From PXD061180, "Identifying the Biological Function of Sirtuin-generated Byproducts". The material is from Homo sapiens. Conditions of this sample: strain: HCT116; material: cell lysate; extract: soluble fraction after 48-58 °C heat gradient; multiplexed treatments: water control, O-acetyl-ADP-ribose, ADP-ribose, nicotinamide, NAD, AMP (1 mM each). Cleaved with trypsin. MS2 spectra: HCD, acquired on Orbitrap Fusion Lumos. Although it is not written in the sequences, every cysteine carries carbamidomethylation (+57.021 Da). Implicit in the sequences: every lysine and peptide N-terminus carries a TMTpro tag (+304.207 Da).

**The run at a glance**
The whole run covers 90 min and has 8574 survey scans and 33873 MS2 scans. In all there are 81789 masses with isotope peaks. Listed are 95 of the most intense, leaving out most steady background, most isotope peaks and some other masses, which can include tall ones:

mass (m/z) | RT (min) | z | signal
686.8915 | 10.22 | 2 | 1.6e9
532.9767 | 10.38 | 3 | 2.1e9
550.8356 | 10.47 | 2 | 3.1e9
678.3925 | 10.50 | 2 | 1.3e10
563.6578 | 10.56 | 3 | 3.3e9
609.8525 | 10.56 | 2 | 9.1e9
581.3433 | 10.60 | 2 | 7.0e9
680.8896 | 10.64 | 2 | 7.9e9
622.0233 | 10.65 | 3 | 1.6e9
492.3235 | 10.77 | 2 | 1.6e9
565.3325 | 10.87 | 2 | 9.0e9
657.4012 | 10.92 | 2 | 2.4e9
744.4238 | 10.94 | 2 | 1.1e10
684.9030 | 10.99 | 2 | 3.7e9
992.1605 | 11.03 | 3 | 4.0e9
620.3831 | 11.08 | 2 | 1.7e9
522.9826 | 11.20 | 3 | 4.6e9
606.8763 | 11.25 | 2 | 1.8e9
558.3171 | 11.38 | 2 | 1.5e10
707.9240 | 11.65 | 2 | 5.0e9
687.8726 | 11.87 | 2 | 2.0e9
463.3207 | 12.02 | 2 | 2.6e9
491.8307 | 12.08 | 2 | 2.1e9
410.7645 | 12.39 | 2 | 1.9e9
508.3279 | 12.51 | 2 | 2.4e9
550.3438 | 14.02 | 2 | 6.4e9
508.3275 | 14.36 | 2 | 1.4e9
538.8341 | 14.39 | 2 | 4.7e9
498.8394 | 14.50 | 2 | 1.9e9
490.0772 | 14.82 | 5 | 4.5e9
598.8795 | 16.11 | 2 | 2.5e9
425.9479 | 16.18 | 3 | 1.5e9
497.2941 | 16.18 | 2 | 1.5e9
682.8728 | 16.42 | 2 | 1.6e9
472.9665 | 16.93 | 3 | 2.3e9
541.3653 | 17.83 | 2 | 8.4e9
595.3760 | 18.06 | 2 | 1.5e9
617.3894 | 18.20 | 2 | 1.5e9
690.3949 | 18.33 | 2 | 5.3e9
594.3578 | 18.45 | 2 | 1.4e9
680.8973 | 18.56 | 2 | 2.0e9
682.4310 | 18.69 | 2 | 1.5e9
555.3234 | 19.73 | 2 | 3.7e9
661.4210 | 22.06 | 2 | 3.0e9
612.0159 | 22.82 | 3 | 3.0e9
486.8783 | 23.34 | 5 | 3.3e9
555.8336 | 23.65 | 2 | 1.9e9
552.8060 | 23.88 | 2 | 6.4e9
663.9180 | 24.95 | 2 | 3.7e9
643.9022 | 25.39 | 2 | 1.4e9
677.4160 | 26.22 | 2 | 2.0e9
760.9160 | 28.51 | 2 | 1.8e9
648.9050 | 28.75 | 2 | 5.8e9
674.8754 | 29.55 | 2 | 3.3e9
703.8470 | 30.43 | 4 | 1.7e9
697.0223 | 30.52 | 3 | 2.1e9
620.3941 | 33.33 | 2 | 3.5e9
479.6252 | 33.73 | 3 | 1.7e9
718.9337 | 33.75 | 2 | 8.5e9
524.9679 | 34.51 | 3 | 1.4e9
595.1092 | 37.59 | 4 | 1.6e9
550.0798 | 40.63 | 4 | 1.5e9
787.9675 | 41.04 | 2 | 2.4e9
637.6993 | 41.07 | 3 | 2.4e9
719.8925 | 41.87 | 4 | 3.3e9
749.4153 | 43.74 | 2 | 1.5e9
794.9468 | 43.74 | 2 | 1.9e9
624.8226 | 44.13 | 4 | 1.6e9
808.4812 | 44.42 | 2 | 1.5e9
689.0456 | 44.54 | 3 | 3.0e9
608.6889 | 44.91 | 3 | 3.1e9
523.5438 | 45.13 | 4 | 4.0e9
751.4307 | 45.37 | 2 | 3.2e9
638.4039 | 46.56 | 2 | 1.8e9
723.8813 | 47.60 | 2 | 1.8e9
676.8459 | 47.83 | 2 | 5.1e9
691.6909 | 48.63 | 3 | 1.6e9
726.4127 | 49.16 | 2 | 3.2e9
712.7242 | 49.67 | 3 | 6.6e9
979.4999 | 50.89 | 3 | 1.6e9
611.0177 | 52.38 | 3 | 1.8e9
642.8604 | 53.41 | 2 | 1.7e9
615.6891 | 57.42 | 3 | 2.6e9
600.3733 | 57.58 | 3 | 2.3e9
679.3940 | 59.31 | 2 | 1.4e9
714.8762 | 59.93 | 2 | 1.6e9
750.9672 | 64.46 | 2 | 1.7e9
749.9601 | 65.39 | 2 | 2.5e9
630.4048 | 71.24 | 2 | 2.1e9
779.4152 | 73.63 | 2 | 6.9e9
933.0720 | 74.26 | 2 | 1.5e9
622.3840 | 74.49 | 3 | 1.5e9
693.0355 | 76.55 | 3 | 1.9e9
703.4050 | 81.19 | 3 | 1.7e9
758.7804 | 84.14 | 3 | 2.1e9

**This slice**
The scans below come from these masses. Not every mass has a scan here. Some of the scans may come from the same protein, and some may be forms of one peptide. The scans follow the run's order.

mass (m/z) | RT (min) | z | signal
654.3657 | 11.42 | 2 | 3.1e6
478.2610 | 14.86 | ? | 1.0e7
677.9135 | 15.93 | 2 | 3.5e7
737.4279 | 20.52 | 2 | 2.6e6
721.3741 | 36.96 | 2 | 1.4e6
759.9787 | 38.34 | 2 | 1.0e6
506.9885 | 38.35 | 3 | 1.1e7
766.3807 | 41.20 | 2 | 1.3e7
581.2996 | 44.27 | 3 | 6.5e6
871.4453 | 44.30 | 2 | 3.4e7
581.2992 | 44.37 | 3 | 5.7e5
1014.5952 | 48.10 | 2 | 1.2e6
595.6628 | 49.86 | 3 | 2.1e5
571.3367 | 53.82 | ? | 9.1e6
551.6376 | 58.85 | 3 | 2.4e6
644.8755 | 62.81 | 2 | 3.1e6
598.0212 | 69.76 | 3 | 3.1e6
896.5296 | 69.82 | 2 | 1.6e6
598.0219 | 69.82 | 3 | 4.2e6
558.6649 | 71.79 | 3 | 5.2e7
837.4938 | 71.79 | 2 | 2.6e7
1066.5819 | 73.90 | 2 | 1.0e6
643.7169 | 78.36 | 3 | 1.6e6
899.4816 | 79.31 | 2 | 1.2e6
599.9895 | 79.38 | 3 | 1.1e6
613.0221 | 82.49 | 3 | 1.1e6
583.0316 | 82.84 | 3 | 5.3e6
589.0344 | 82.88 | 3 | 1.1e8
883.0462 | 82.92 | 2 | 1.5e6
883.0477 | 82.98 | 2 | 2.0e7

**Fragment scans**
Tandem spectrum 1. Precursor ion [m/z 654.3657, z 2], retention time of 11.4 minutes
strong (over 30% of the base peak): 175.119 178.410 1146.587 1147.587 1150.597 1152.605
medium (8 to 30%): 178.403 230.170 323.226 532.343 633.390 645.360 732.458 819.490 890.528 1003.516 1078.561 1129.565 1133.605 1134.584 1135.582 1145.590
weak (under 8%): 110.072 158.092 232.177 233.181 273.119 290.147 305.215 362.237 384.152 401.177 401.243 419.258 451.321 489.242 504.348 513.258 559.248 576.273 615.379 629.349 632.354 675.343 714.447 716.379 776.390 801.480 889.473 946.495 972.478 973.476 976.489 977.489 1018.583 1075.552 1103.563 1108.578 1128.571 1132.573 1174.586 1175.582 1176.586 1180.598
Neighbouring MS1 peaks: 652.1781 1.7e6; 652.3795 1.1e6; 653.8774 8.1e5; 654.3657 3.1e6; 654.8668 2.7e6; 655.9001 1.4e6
Annotated peaks: 175.12 -> y1; 1133.61 -> b9; 633.39 -> b4; 819.49 -> b6; 645.36 -> prec-H2O++; 732.46 -> b5; 532.34 -> b3; 890.53 -> b7; 401.24 -> b2-H2O; 305.22 -> tag ion; 776.39 -> y7; 946.50 -> y9; 576.27 -> y5; 158.09 -> y1-NH3; 273.12 -> y2-NH3; 419.26 -> b2; 675.34 -> y6; 1018.58 -> b8; 504.35 -> a3; 801.48 -> b6-H2O; 889.47 -> y8; 362.24 -> b1; 401.18 -> y3-NH3; 615.38 -> b4-H2O; 714.45 -> b5-H2O; 290.15 -> y2; 489.24 -> y4; 559.25 -> y5-NH3
Ranking:
* GGLTVSAQDR, near certain

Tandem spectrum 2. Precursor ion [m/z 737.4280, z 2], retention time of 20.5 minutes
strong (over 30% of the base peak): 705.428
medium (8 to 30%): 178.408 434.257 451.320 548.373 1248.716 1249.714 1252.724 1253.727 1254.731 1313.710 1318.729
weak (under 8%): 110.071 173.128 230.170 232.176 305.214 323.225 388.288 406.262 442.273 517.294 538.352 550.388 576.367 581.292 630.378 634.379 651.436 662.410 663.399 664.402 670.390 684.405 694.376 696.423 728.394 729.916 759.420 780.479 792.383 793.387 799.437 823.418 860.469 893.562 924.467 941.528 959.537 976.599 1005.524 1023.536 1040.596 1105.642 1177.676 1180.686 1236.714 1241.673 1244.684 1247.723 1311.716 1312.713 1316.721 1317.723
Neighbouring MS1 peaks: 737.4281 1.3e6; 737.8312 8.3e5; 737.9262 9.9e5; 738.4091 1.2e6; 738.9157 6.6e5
Annotated peaks: 705.43 -> prec-CH4SO++; 451.32 -> y1; 434.26 -> b1; 651.44 -> y3; 759.42 -> b4-CH4SO; 305.21 -> tag ion; 976.60 -> y6-CH4SO; 959.54 -> b6-CH4SO; 550.39 -> y2; 780.48 -> y4; 860.47 -> b5-CH4SO; 823.42 -> b4; 893.56 -> y5; 1023.54 -> b6; 630.38 -> b3-CH4SO; 694.38 -> b3; 406.26 -> a1; 924.47 -> b5; 581.29 -> b2; 517.29 -> b2-CH4SO; 1040.60 -> y6; 1005.52 -> b6-H2O
Ranking:
* EM(ox)LETVK, near certain

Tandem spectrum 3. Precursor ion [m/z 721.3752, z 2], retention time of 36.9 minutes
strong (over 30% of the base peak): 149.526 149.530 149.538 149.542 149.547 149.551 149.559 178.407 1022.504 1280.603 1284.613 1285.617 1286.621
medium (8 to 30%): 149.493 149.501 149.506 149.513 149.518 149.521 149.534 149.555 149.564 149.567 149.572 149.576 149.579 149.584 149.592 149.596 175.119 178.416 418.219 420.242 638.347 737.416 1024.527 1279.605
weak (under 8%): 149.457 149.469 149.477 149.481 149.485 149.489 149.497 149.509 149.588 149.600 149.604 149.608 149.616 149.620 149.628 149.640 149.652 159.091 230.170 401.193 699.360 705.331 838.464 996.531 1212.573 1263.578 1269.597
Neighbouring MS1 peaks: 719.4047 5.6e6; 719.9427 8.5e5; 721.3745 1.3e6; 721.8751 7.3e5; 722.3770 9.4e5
Annotated peaks: 1022.50 -> y9; 418.22 -> y3; 1024.53 -> b7; 638.35 -> b3; 420.24 -> b1; 737.42 -> b4; 175.12 -> y1; 159.09 -> imm. W; 705.33 -> y6; 838.46 -> b5; 401.19 -> y3-NH3; 996.53 -> a7
Ranking:
* DAFVTGEWGR, likely

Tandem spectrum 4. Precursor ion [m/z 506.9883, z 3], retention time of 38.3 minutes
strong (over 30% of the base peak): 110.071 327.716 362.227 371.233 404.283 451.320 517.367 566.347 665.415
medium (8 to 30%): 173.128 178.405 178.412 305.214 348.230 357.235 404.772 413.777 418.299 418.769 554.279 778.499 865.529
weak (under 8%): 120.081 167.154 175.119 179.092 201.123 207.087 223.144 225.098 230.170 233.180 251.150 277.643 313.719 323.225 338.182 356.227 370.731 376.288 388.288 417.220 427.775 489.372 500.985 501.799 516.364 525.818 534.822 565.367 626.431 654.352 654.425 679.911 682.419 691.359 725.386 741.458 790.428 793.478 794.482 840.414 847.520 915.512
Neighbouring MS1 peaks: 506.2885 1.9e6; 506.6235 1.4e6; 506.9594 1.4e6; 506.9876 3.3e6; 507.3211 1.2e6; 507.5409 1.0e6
Annotated peaks: 517.37 -> b2; 371.23 -> b4++; 362.23 -> b4-H2O++; 327.72 -> b3++; 110.07 -> imm. H; 566.35 -> y2; 665.42 -> y3; 451.32 -> y1; 404.28 -> b1; 865.53 -> y5; 778.50 -> y4; 418.77 -> b5-H2O++; 305.21 -> tag ion; 173.13 -> int. SL-CO; 654.43 -> b3; 427.78 -> b5++; 376.29 -> a1; 500.99 -> prec-H2O+++; 626.43 -> a3; 201.12 -> int. SL; 741.46 -> b4; 225.10 -> int. HS; 489.37 -> a2; 534.82 -> b7++; 338.18 -> int. LHS; 847.52 -> y5-H2O; 525.82 -> b7-H2O++; 251.15 -> int. LH; 207.09 -> int. HS-H2O; 501.80 -> y6++
Ranking:
* VLHSLVDK, near certain

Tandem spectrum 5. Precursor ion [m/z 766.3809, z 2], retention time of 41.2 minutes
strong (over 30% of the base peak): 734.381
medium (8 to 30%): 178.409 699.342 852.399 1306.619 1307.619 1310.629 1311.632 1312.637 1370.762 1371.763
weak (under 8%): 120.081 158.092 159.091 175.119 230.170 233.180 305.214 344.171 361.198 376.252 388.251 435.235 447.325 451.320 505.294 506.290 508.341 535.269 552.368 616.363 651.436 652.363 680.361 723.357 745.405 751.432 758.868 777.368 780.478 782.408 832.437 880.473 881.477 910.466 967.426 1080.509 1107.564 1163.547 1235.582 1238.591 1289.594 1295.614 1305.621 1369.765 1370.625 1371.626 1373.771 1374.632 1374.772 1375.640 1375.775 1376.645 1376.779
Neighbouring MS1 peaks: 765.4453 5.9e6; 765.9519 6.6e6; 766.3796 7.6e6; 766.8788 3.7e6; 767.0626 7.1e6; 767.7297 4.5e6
Annotated peaks: 734.38 -> prec-CH4SO++; 852.40 -> y6; 175.12 -> y1; 723.36 -> y5; 1080.51 -> y8; 616.36 -> b3-CH4SO; 344.17 -> y2-NH3; 1107.56 -> b7-CH4SO; 305.21 -> tag ion; 832.44 -> b5-CH4SO; 967.43 -> y7; 652.36 -> a3; 159.09 -> imm. W; 745.41 -> b4-CH4SO; 120.08 -> imm. F; 680.36 -> b3; 158.09 -> y1-NH3; 361.20 -> y2
Ranking:
* M(ox)LDESFQWR, very likely

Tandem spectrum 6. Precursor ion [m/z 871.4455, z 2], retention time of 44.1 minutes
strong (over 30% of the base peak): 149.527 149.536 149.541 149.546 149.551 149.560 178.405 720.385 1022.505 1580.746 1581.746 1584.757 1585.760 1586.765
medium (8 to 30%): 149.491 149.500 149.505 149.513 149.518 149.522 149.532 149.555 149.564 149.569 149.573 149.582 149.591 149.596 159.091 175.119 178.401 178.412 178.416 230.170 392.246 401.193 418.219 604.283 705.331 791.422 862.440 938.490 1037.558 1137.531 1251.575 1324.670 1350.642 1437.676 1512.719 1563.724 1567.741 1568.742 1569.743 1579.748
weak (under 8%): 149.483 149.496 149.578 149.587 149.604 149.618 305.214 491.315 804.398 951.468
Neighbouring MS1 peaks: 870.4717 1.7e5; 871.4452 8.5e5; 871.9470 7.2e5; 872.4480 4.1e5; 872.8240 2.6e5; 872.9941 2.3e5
Annotated peaks: 1022.51 -> y9; 720.39 -> b4; 418.22 -> y3; 938.49 -> b6; 1251.58 -> y11; 392.25 -> b1; 862.44 -> prec-H2O++; 1324.67 -> b10; 1350.64 -> y12; 1037.56 -> b7; 791.42 -> b5; 175.12 -> y1; 705.33 -> y6; 1137.53 -> y10; 604.28 -> y5; 401.19 -> y3-NH3; 159.09 -> imm. W; 491.32 -> b2; 951.47 -> y8; 804.40 -> y7; 305.21 -> tag ion
Ranking:
* SVNDAFVTGEWGR, near certain

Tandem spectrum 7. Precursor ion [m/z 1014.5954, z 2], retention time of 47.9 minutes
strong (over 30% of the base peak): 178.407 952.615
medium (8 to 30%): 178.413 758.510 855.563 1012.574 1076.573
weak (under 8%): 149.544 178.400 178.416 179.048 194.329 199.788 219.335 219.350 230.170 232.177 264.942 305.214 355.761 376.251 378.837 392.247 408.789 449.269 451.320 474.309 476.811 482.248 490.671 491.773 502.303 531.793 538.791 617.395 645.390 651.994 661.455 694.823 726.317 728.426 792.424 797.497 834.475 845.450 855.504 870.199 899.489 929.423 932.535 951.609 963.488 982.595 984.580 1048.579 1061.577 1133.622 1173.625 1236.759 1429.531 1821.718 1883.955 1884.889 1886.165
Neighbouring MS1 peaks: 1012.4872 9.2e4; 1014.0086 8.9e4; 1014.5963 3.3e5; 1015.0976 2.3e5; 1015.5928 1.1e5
Annotated peaks: 952.62 -> y6; 1076.57 -> b9; 758.51 -> y4; 855.56 -> y5; 1012.57 -> b9-CH4SO; 982.60 -> prec-CH4SO++; 451.32 -> y1; 963.49 -> b8; 1048.58 -> a9; 645.39 -> b4; 617.40 -> a4; 661.46 -> y3; 899.49 -> b8-CH4SO; 392.25 -> b1; 449.27 -> b2; 502.30 -> int. PPPPI; 305.21 -> tag ion; 1173.63 -> b10; 792.42 -> b5; 728.43 -> b5-CH4SO; 1236.76 -> y10
Ranking:
* SGPVM(ox)GGGLPPPPIK, near certain

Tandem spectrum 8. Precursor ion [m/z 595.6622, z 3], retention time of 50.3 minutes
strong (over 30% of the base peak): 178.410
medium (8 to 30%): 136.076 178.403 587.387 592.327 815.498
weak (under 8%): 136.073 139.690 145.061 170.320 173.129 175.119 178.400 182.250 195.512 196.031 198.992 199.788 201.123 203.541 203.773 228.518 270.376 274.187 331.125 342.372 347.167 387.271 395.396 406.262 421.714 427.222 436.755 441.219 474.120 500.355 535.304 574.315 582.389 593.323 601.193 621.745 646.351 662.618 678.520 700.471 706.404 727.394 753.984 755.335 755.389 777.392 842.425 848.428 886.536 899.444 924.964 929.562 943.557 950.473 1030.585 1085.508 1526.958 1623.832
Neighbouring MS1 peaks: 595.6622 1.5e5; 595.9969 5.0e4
Annotated peaks: 592.33 -> b3; 587.39 -> y5; 136.08 -> imm. Y; 815.50 -> y7; 943.56 -> y9; 755.39 -> b4; 700.47 -> y6; 535.30 -> b2; 1085.51 -> b8; 1030.59 -> y10; 899.44 -> b6; 500.36 -> y4; 387.27 -> y3; 175.12 -> y1; 406.26 -> b1; 274.19 -> y2; 727.39 -> a4; 574.32 -> b3-H2O; 886.54 -> y8; 331.13 -> int. SGAD; 842.43 -> b5
Ranking:
* TEGYSGADISIIVR, near certain

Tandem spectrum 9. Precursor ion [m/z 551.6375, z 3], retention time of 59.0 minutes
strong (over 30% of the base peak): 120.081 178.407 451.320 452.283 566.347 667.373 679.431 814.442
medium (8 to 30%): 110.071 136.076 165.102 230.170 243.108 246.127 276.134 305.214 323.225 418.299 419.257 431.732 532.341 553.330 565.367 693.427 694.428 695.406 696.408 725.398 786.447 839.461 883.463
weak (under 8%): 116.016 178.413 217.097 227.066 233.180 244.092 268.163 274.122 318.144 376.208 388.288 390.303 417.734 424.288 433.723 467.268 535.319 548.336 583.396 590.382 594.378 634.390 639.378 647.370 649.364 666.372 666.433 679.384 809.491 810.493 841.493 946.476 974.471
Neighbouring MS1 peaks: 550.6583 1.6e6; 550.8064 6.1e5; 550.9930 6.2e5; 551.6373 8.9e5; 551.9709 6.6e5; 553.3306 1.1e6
Annotated peaks: 120.08 -> imm. F; 667.37 -> b3; 566.35 -> y2; 451.32 -> y1; 679.43 -> y3; 452.28 -> b1; 814.44 -> b4; 553.33 -> b2; 305.21 -> tag ion; 786.45 -> a4; 839.46 -> y4; 246.13 -> int. CL-CO; 974.47 -> b5; 535.32 -> b2-H2O; 639.38 -> a3; 649.36 -> b3-H2O; 424.29 -> a1; 274.12 -> int. CL; 946.48 -> a5; 548.34 -> y2-H2O
Ranking:
* FTNFCLDK, near certain

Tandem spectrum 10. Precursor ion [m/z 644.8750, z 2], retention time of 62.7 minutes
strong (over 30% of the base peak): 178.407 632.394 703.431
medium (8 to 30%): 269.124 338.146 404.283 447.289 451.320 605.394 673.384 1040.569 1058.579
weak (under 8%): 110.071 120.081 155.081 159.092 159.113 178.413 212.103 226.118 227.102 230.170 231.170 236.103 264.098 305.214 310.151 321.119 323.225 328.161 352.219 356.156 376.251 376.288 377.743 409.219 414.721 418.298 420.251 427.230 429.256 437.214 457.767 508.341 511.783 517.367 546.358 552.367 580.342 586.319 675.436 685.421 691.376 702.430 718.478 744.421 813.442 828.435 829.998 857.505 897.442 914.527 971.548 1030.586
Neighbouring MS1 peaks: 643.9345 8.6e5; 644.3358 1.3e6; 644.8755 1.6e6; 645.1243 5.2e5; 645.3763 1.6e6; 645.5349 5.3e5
Annotated peaks: 703.43 -> b4; 632.39 -> b3; 1040.57 -> b9-H2O; 404.28 -> b1; 269.12 -> int. PGGG; 1058.58 -> b9; 212.10 -> int. PGG; 231.17 -> y2; 517.37 -> b2; 857.51 -> b6; 675.44 -> a4; 971.55 -> b8; 155.08 -> int. PG; 914.53 -> b7; 356.16 -> int. PGGGS; 586.32 -> y7; 305.21 -> tag ion; 376.29 -> a1; 685.42 -> b4-H2O; 1030.59 -> a9; 226.12 -> int. APG
Ranking:
* VLDAPGGGSVL, near certain

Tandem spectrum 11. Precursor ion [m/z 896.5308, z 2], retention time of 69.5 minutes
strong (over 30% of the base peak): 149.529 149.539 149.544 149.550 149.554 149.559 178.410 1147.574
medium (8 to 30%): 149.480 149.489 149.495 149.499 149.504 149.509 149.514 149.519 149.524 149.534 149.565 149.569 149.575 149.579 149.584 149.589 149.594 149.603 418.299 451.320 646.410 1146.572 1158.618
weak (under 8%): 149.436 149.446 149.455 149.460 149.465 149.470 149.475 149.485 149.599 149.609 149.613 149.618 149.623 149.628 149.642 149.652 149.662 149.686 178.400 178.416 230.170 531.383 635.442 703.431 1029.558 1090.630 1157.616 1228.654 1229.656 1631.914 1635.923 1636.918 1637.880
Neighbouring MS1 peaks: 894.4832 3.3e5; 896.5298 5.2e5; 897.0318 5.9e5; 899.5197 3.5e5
Annotated peaks: 451.32 -> y1; 418.30 -> b1; 703.43 -> b4; 1229.66 -> b8 13C; 635.44 -> y3; 531.38 -> b2; 1029.56 -> b6; 1228.65 -> b8; 1157.62 -> b7
Ranking:
* LLGDYYQAIK, very likely

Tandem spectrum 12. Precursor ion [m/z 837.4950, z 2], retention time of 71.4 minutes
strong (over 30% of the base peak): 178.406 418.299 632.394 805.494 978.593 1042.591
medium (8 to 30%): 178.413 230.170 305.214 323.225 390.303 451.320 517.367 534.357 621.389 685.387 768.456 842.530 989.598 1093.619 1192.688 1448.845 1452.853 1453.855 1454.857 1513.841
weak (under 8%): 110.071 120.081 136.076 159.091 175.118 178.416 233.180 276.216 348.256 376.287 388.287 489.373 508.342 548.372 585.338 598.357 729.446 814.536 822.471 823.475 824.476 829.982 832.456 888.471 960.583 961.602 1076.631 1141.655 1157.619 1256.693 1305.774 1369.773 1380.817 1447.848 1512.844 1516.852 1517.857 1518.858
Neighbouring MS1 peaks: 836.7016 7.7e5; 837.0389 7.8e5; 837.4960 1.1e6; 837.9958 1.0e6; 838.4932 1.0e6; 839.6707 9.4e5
Annotated peaks: 632.39 -> b3; 805.49 -> prec-CH4SO++; 978.59 -> y6-CH4SO; 418.30 -> b1; 1042.59 -> y6; 451.32 -> y1; 305.21 -> tag ion; 517.37 -> b2; 989.60 -> b6; 621.39 -> y3-CH4SO; 1093.62 -> y7-CH4SO; 842.53 -> b5; 768.46 -> y4-CH4SO; 390.30 -> a1; 534.36 -> y2-CH4SO; 1192.69 -> y8-CH4SO; 685.39 -> y3; 814.54 -> a5; 832.46 -> y4; 1076.63 -> b7; 1157.62 -> y7; 120.08 -> imm. F; 961.60 -> a6; 729.45 -> b4; 598.36 -> y2; 489.37 -> a2; 1256.69 -> y8
Ranking:
* LVDPLFSM(ox)K, near certain

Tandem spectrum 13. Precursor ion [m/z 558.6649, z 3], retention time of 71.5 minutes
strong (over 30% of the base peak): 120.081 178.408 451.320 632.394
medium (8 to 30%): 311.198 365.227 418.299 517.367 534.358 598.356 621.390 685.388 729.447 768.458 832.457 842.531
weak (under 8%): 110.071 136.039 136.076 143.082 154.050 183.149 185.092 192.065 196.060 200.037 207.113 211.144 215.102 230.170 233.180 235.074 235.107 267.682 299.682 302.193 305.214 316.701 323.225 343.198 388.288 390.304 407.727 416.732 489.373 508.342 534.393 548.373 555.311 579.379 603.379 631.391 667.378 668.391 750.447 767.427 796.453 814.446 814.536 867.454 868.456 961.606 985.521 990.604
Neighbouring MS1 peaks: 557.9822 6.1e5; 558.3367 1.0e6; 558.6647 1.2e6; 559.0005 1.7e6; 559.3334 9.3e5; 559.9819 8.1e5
The same neutral mass as scan 12, at another charge and at about the same time. Recurring here: that scan's b2, b3, b4, b5, y1, y2, y3 and y4.
Annotated peaks: 632.39 -> b3; 120.08 -> imm. F; 451.32 -> y1; 621.39 -> y3-CH4SO; 842.53 -> b5; 418.30 -> b1; 685.39 -> y3; 517.37 -> b2; 729.45 -> b4; 768.46 -> y4-CH4SO; 534.36 -> y2-CH4SO; 311.20 -> y3-CH4SO++; 598.36 -> y2; 832.46 -> y4; 305.21 -> tag ion; 814.54 -> a5; 343.20 -> y3++; 267.68 -> y2-CH4SO++; 390.30 -> a1; 183.15 -> int. PL-CO; 299.68 -> y2++; 207.11 -> int. FS-CO; 235.11 -> int. FS; 215.10 -> int. VD; 235.07 -> int. SM(ox); 211.14 -> int. PL; 416.73 -> y4++; 667.38 -> y3-H2O; 489.37 -> a2; 407.73 -> y4-H2O++; 814.45 -> y4-H2O
Ranking:
* LVDPLFSM(ox)K, near certain

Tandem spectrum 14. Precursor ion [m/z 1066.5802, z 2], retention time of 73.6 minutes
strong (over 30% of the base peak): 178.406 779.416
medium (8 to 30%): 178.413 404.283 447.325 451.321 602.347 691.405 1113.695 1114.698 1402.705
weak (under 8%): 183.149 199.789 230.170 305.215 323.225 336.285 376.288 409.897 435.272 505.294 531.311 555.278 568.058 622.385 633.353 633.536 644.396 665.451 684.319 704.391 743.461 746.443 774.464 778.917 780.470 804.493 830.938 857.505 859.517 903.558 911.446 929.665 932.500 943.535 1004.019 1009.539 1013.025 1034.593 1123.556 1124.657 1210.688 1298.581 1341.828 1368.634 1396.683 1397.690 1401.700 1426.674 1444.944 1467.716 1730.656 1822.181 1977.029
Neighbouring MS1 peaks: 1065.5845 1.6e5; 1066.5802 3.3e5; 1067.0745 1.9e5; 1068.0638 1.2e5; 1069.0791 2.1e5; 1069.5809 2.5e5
Annotated peaks: 451.32 -> y1; 305.22 -> tag ion; 704.39 -> b5; 633.35 -> b4; 932.50 -> b7; 665.45 -> y3; 1467.72 -> b11; 1368.63 -> b10; 505.29 -> b2
Ranking:
* AEGAALDCFEVTLK, very likely

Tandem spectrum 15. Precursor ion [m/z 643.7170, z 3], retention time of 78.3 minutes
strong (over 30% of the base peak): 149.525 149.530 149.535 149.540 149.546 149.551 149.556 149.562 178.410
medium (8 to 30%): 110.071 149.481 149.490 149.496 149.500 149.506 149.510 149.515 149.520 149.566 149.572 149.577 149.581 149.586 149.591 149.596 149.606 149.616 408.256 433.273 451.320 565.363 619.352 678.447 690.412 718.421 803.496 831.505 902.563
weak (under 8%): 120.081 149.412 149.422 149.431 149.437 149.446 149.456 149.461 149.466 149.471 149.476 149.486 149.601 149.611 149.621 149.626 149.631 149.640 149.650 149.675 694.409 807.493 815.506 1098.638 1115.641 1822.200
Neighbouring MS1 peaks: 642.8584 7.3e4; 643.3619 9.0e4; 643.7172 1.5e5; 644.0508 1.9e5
Annotated peaks: 831.51 -> b4; 718.42 -> b3; 565.36 -> y2; 678.45 -> y3; 619.35 -> b2; 110.07 -> imm. H; 433.27 -> b1; 451.32 -> y1; 408.26 -> y4++; 1098.64 -> y6; 815.51 -> y4
Ranking:
* QWVIPWHLNK, near certain

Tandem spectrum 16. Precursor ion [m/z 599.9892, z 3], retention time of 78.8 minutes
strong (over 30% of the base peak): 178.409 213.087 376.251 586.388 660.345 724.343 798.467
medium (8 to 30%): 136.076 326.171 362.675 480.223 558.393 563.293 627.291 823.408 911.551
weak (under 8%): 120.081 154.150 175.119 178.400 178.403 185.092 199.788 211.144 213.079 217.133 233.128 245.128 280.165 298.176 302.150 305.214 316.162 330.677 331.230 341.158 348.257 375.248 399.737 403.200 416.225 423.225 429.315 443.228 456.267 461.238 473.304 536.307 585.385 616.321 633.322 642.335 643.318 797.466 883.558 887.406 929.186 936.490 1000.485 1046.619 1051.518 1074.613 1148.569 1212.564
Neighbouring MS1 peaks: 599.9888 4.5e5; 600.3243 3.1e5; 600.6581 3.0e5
Annotated peaks: 660.35 -> y6-CH4SO; 586.39 -> b3; 798.47 -> b5; 376.25 -> b1; 724.34 -> y6; 213.09 -> int. PD; 136.08 -> imm. Y; 911.55 -> b6; 362.68 -> y6++; 823.41 -> y7-CH4SO; 563.29 -> y5-CH4SO; 558.39 -> a3; 627.29 -> y5; 326.17 -> int. LPD; 480.22 -> y4; 887.41 -> y7; 217.13 -> int. PF-CO; 416.23 -> y4-CH4SO; 473.30 -> b2; 330.68 -> y6-CH4SO++; 185.09 -> int. PD-CO; 1051.52 -> y9-CH4SO; 175.12 -> y1; 936.49 -> y8-CH4SO; 348.26 -> a1; 1148.57 -> y10-CH4SO; 1074.61 -> b7; 302.15 -> int. PFG; 883.56 -> a6; 245.13 -> int. PF; 305.21 -> tag ion; 120.08 -> imm. F; 1212.56 -> y10; 536.31 -> int. PLPDL; 1000.49 -> y8; 423.23 -> int. PLPD; 211.14 -> int. PL; 403.20 -> int. PFGT; 1046.62 -> a7
Ranking:
* APLPDLYPFGTM(ox)R, near certain

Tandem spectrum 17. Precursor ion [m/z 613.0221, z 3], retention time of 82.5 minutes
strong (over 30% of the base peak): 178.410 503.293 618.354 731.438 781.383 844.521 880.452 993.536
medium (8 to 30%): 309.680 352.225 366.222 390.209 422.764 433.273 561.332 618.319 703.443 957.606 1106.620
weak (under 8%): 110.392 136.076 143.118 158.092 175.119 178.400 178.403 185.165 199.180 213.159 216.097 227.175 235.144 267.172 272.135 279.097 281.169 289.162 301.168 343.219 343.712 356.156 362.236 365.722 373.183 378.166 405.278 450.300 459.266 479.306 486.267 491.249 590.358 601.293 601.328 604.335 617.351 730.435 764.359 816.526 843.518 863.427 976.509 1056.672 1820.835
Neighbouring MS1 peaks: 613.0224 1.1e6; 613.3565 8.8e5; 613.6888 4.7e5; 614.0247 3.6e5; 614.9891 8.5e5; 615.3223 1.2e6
Annotated peaks: 618.35 -> b4; 731.44 -> b5; 781.38 -> y6; 880.45 -> y7; 844.52 -> b6; 993.54 -> y8; 503.29 -> y4; 618.32 -> y5; 1106.62 -> y9; 561.33 -> b3; 703.44 -> a5; 433.27 -> b2; 390.21 -> y3; 957.61 -> b7; 175.12 -> y1; 227.18 -> int. IL; 185.17 -> int. LV-CO; 199.18 -> int. IL-CO; 272.14 -> y2-NH3; 289.16 -> y2; 373.18 -> y3-NH3; 136.08 -> imm. Y; 378.17 -> int. VYD; 213.16 -> int. LV; 764.36 -> y6-NH3; 362.24 -> b1; 816.53 -> a6; 279.10 -> int. YD; 863.43 -> y7-NH3; 158.09 -> y1-NH3; 486.27 -> y4-NH3; 976.51 -> y8-NH3; 601.29 -> y5-NH3; 590.36 -> a4; 491.25 -> int. LVYD; 405.28 -> a2; 216.10 -> int. TN; 601.33 -> b4-NH3; 1056.67 -> b8
Ranking:
* GAQGILLVYDITNR, near certain

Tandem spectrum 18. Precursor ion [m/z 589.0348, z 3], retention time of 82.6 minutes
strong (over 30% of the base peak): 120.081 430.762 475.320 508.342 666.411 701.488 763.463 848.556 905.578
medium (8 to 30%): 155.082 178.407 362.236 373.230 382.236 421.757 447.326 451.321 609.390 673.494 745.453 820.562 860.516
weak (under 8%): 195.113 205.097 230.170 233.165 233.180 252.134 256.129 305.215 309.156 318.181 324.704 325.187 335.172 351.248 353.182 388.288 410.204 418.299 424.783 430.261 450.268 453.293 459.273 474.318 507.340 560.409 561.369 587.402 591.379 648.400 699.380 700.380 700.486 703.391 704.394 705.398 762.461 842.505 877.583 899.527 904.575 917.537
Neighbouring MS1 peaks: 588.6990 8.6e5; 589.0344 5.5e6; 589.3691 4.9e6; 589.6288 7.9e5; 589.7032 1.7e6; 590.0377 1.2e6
Annotated peaks: 701.49 -> b4; 430.76 -> y6++; 763.46 -> y5; 905.58 -> b6; 475.32 -> b2; 120.08 -> imm. F; 508.34 -> y2; 848.56 -> b5; 666.41 -> y4; 382.24 -> y5++; 609.39 -> y3; 373.23 -> y5-H2O++; 745.45 -> y5-H2O; 421.76 -> y6-H2O++; 362.24 -> b1; 860.52 -> y6; 447.33 -> a2; 155.08 -> int. GP; 451.32 -> y1; 820.56 -> a5; 673.49 -> a4; 560.41 -> a3; 917.54 -> y7; 252.13 -> int. GPP; 648.40 -> y4-H2O; 305.22 -> tag ion; 353.18 -> int. PPGT; 324.70 -> y4-H2O++; 309.16 -> int. GPPG; 591.38 -> y3-H2O; 450.27 -> y7-H2O++; 459.27 -> y7++; 205.10 -> int. FG; 842.51 -> y6-H2O; 256.13 -> int. PGT; 410.20 -> int. PPGTG; 318.18 -> int. LFG; 899.53 -> y7-H2O; 195.11 -> int. PP; 877.58 -> a6
Ranking:
* GILLFGPPGTGK, near certain

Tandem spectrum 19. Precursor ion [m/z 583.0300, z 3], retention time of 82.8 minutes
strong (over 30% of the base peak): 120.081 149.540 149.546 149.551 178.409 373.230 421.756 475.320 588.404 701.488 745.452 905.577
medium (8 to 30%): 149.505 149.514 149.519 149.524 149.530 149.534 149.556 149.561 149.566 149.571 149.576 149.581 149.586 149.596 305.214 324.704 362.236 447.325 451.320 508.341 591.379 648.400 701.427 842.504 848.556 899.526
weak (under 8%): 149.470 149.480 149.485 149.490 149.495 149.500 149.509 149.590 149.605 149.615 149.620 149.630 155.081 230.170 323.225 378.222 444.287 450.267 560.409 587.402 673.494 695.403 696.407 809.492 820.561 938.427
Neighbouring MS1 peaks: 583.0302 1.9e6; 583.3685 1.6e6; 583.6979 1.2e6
Compared with scan 18, the neutral mass is about 18.01 Da lighter. The peaks in common include that scan's b1, b2, b4, b5, b6, y1 and y2. Shifted by that mass, divided by the ion's charge: that scan's y3 to 591.38, y4 to 648.40, y5 to 745.45, y5++ to 373.23, y6 to 842.50.
Annotated peaks: 588.40 -> b3; 701.49 -> b4; 745.45 -> y5; 421.76 -> y6++; 905.58 -> b6; 120.08 -> imm. F; 373.23 -> y5++; 475.32 -> b2; 648.40 -> y4; 848.56 -> b5; 451.32 -> y1; 362.24 -> b1; 842.50 -> y6; 447.33 -> a2; 324.70 -> y4++; 591.38 -> y3; 899.53 -> y7; 508.34 -> y2; 305.21 -> tag ion; 155.08 -> int. GP; 560.41 -> a3; 820.56 -> a5; 673.49 -> a4; 450.27 -> y7++
Ranking:
* GILLFGPPGT(-h2o)GK, very likely

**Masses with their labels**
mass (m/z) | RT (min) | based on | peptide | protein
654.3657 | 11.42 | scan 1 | GGLTVSAQDR | MOSPD2
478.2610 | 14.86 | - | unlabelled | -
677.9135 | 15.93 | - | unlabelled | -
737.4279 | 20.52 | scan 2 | EM(ox)LETVK | EIF4G3
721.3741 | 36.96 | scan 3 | DAFVTGEWGR (uncertain) | PRDX5, if the peptide is right
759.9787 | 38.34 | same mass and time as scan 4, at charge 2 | VLHSLVDK | EIF3L
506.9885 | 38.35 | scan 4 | VLHSLVDK | EIF3L
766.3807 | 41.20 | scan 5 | M(ox)LDESFQWR | MOSPD2
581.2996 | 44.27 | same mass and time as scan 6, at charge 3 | SVNDAFVTGEWGR | PRDX5
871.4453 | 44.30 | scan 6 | SVNDAFVTGEWGR | PRDX5
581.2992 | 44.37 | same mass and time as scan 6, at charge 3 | SVNDAFVTGEWGR | PRDX5
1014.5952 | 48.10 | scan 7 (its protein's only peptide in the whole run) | SGPVM(ox)GGGLPPPPIK | YTHDF1 (rests on one peptide)
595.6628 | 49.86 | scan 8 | TEGYSGADISIIVR | VPS4A
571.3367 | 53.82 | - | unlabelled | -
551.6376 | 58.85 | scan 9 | FTNFCLDK | ZCCHC8
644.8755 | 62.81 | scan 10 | VLDAPGGGSVL | FN3KRP
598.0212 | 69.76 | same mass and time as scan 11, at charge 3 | LLGDYYQAIK | EIF3L
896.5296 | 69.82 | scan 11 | LLGDYYQAIK | EIF3L
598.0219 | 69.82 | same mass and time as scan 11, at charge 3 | LLGDYYQAIK | EIF3L
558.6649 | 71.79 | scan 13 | LVDPLFSM(ox)K | GNPDA2
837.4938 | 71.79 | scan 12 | LVDPLFSM(ox)K | GNPDA2
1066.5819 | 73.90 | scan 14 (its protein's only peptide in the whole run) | AEGAALDCFEVTLK | SPINDOC (rests on one peptide)
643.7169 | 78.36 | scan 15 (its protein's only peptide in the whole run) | QWVIPWHLNK | MRPL47 (rests on one peptide)
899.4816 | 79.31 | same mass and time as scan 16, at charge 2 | APLPDLYPFGTM(ox)R | DDX17
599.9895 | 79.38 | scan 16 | APLPDLYPFGTM(ox)R | DDX17
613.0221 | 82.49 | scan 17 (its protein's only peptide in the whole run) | GAQGILLVYDITNR | RAB40C (rests on one peptide)
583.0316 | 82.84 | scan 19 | GILLFGPPGT(-h2o)GK | VPS4A (or a close relative)
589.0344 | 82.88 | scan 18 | GILLFGPPGTGK | VPS4A (or a close relative)
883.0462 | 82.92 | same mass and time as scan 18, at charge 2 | GILLFGPPGTGK | VPS4A (or a close relative)
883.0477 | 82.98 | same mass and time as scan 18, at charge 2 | GILLFGPPGTGK | VPS4A (or a close relative)

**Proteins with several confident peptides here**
- Scans 1 and 5: 2 peptides of Motile sperm domain-containing protein 2 (MOSPD2, Q8NHP6). These scans cover residues 64-72 and 395-404 of its 518 residues.
- Scans 4 and 11: 2 peptides of Eukaryotic translation initiation factor 3 subunit L (EIF3L, Q9Y262). These scans cover residues 230-237 and 283-292 of its 564 residues.
- Scans 8, 18 and 19: 2 peptides of Vacuolar protein sorting-associated protein 4A (VPS4A, Q9UN37). These scans cover residues 162-173 and 326-339 of its 437 residues. 1 of the peptides could also come from a close relative.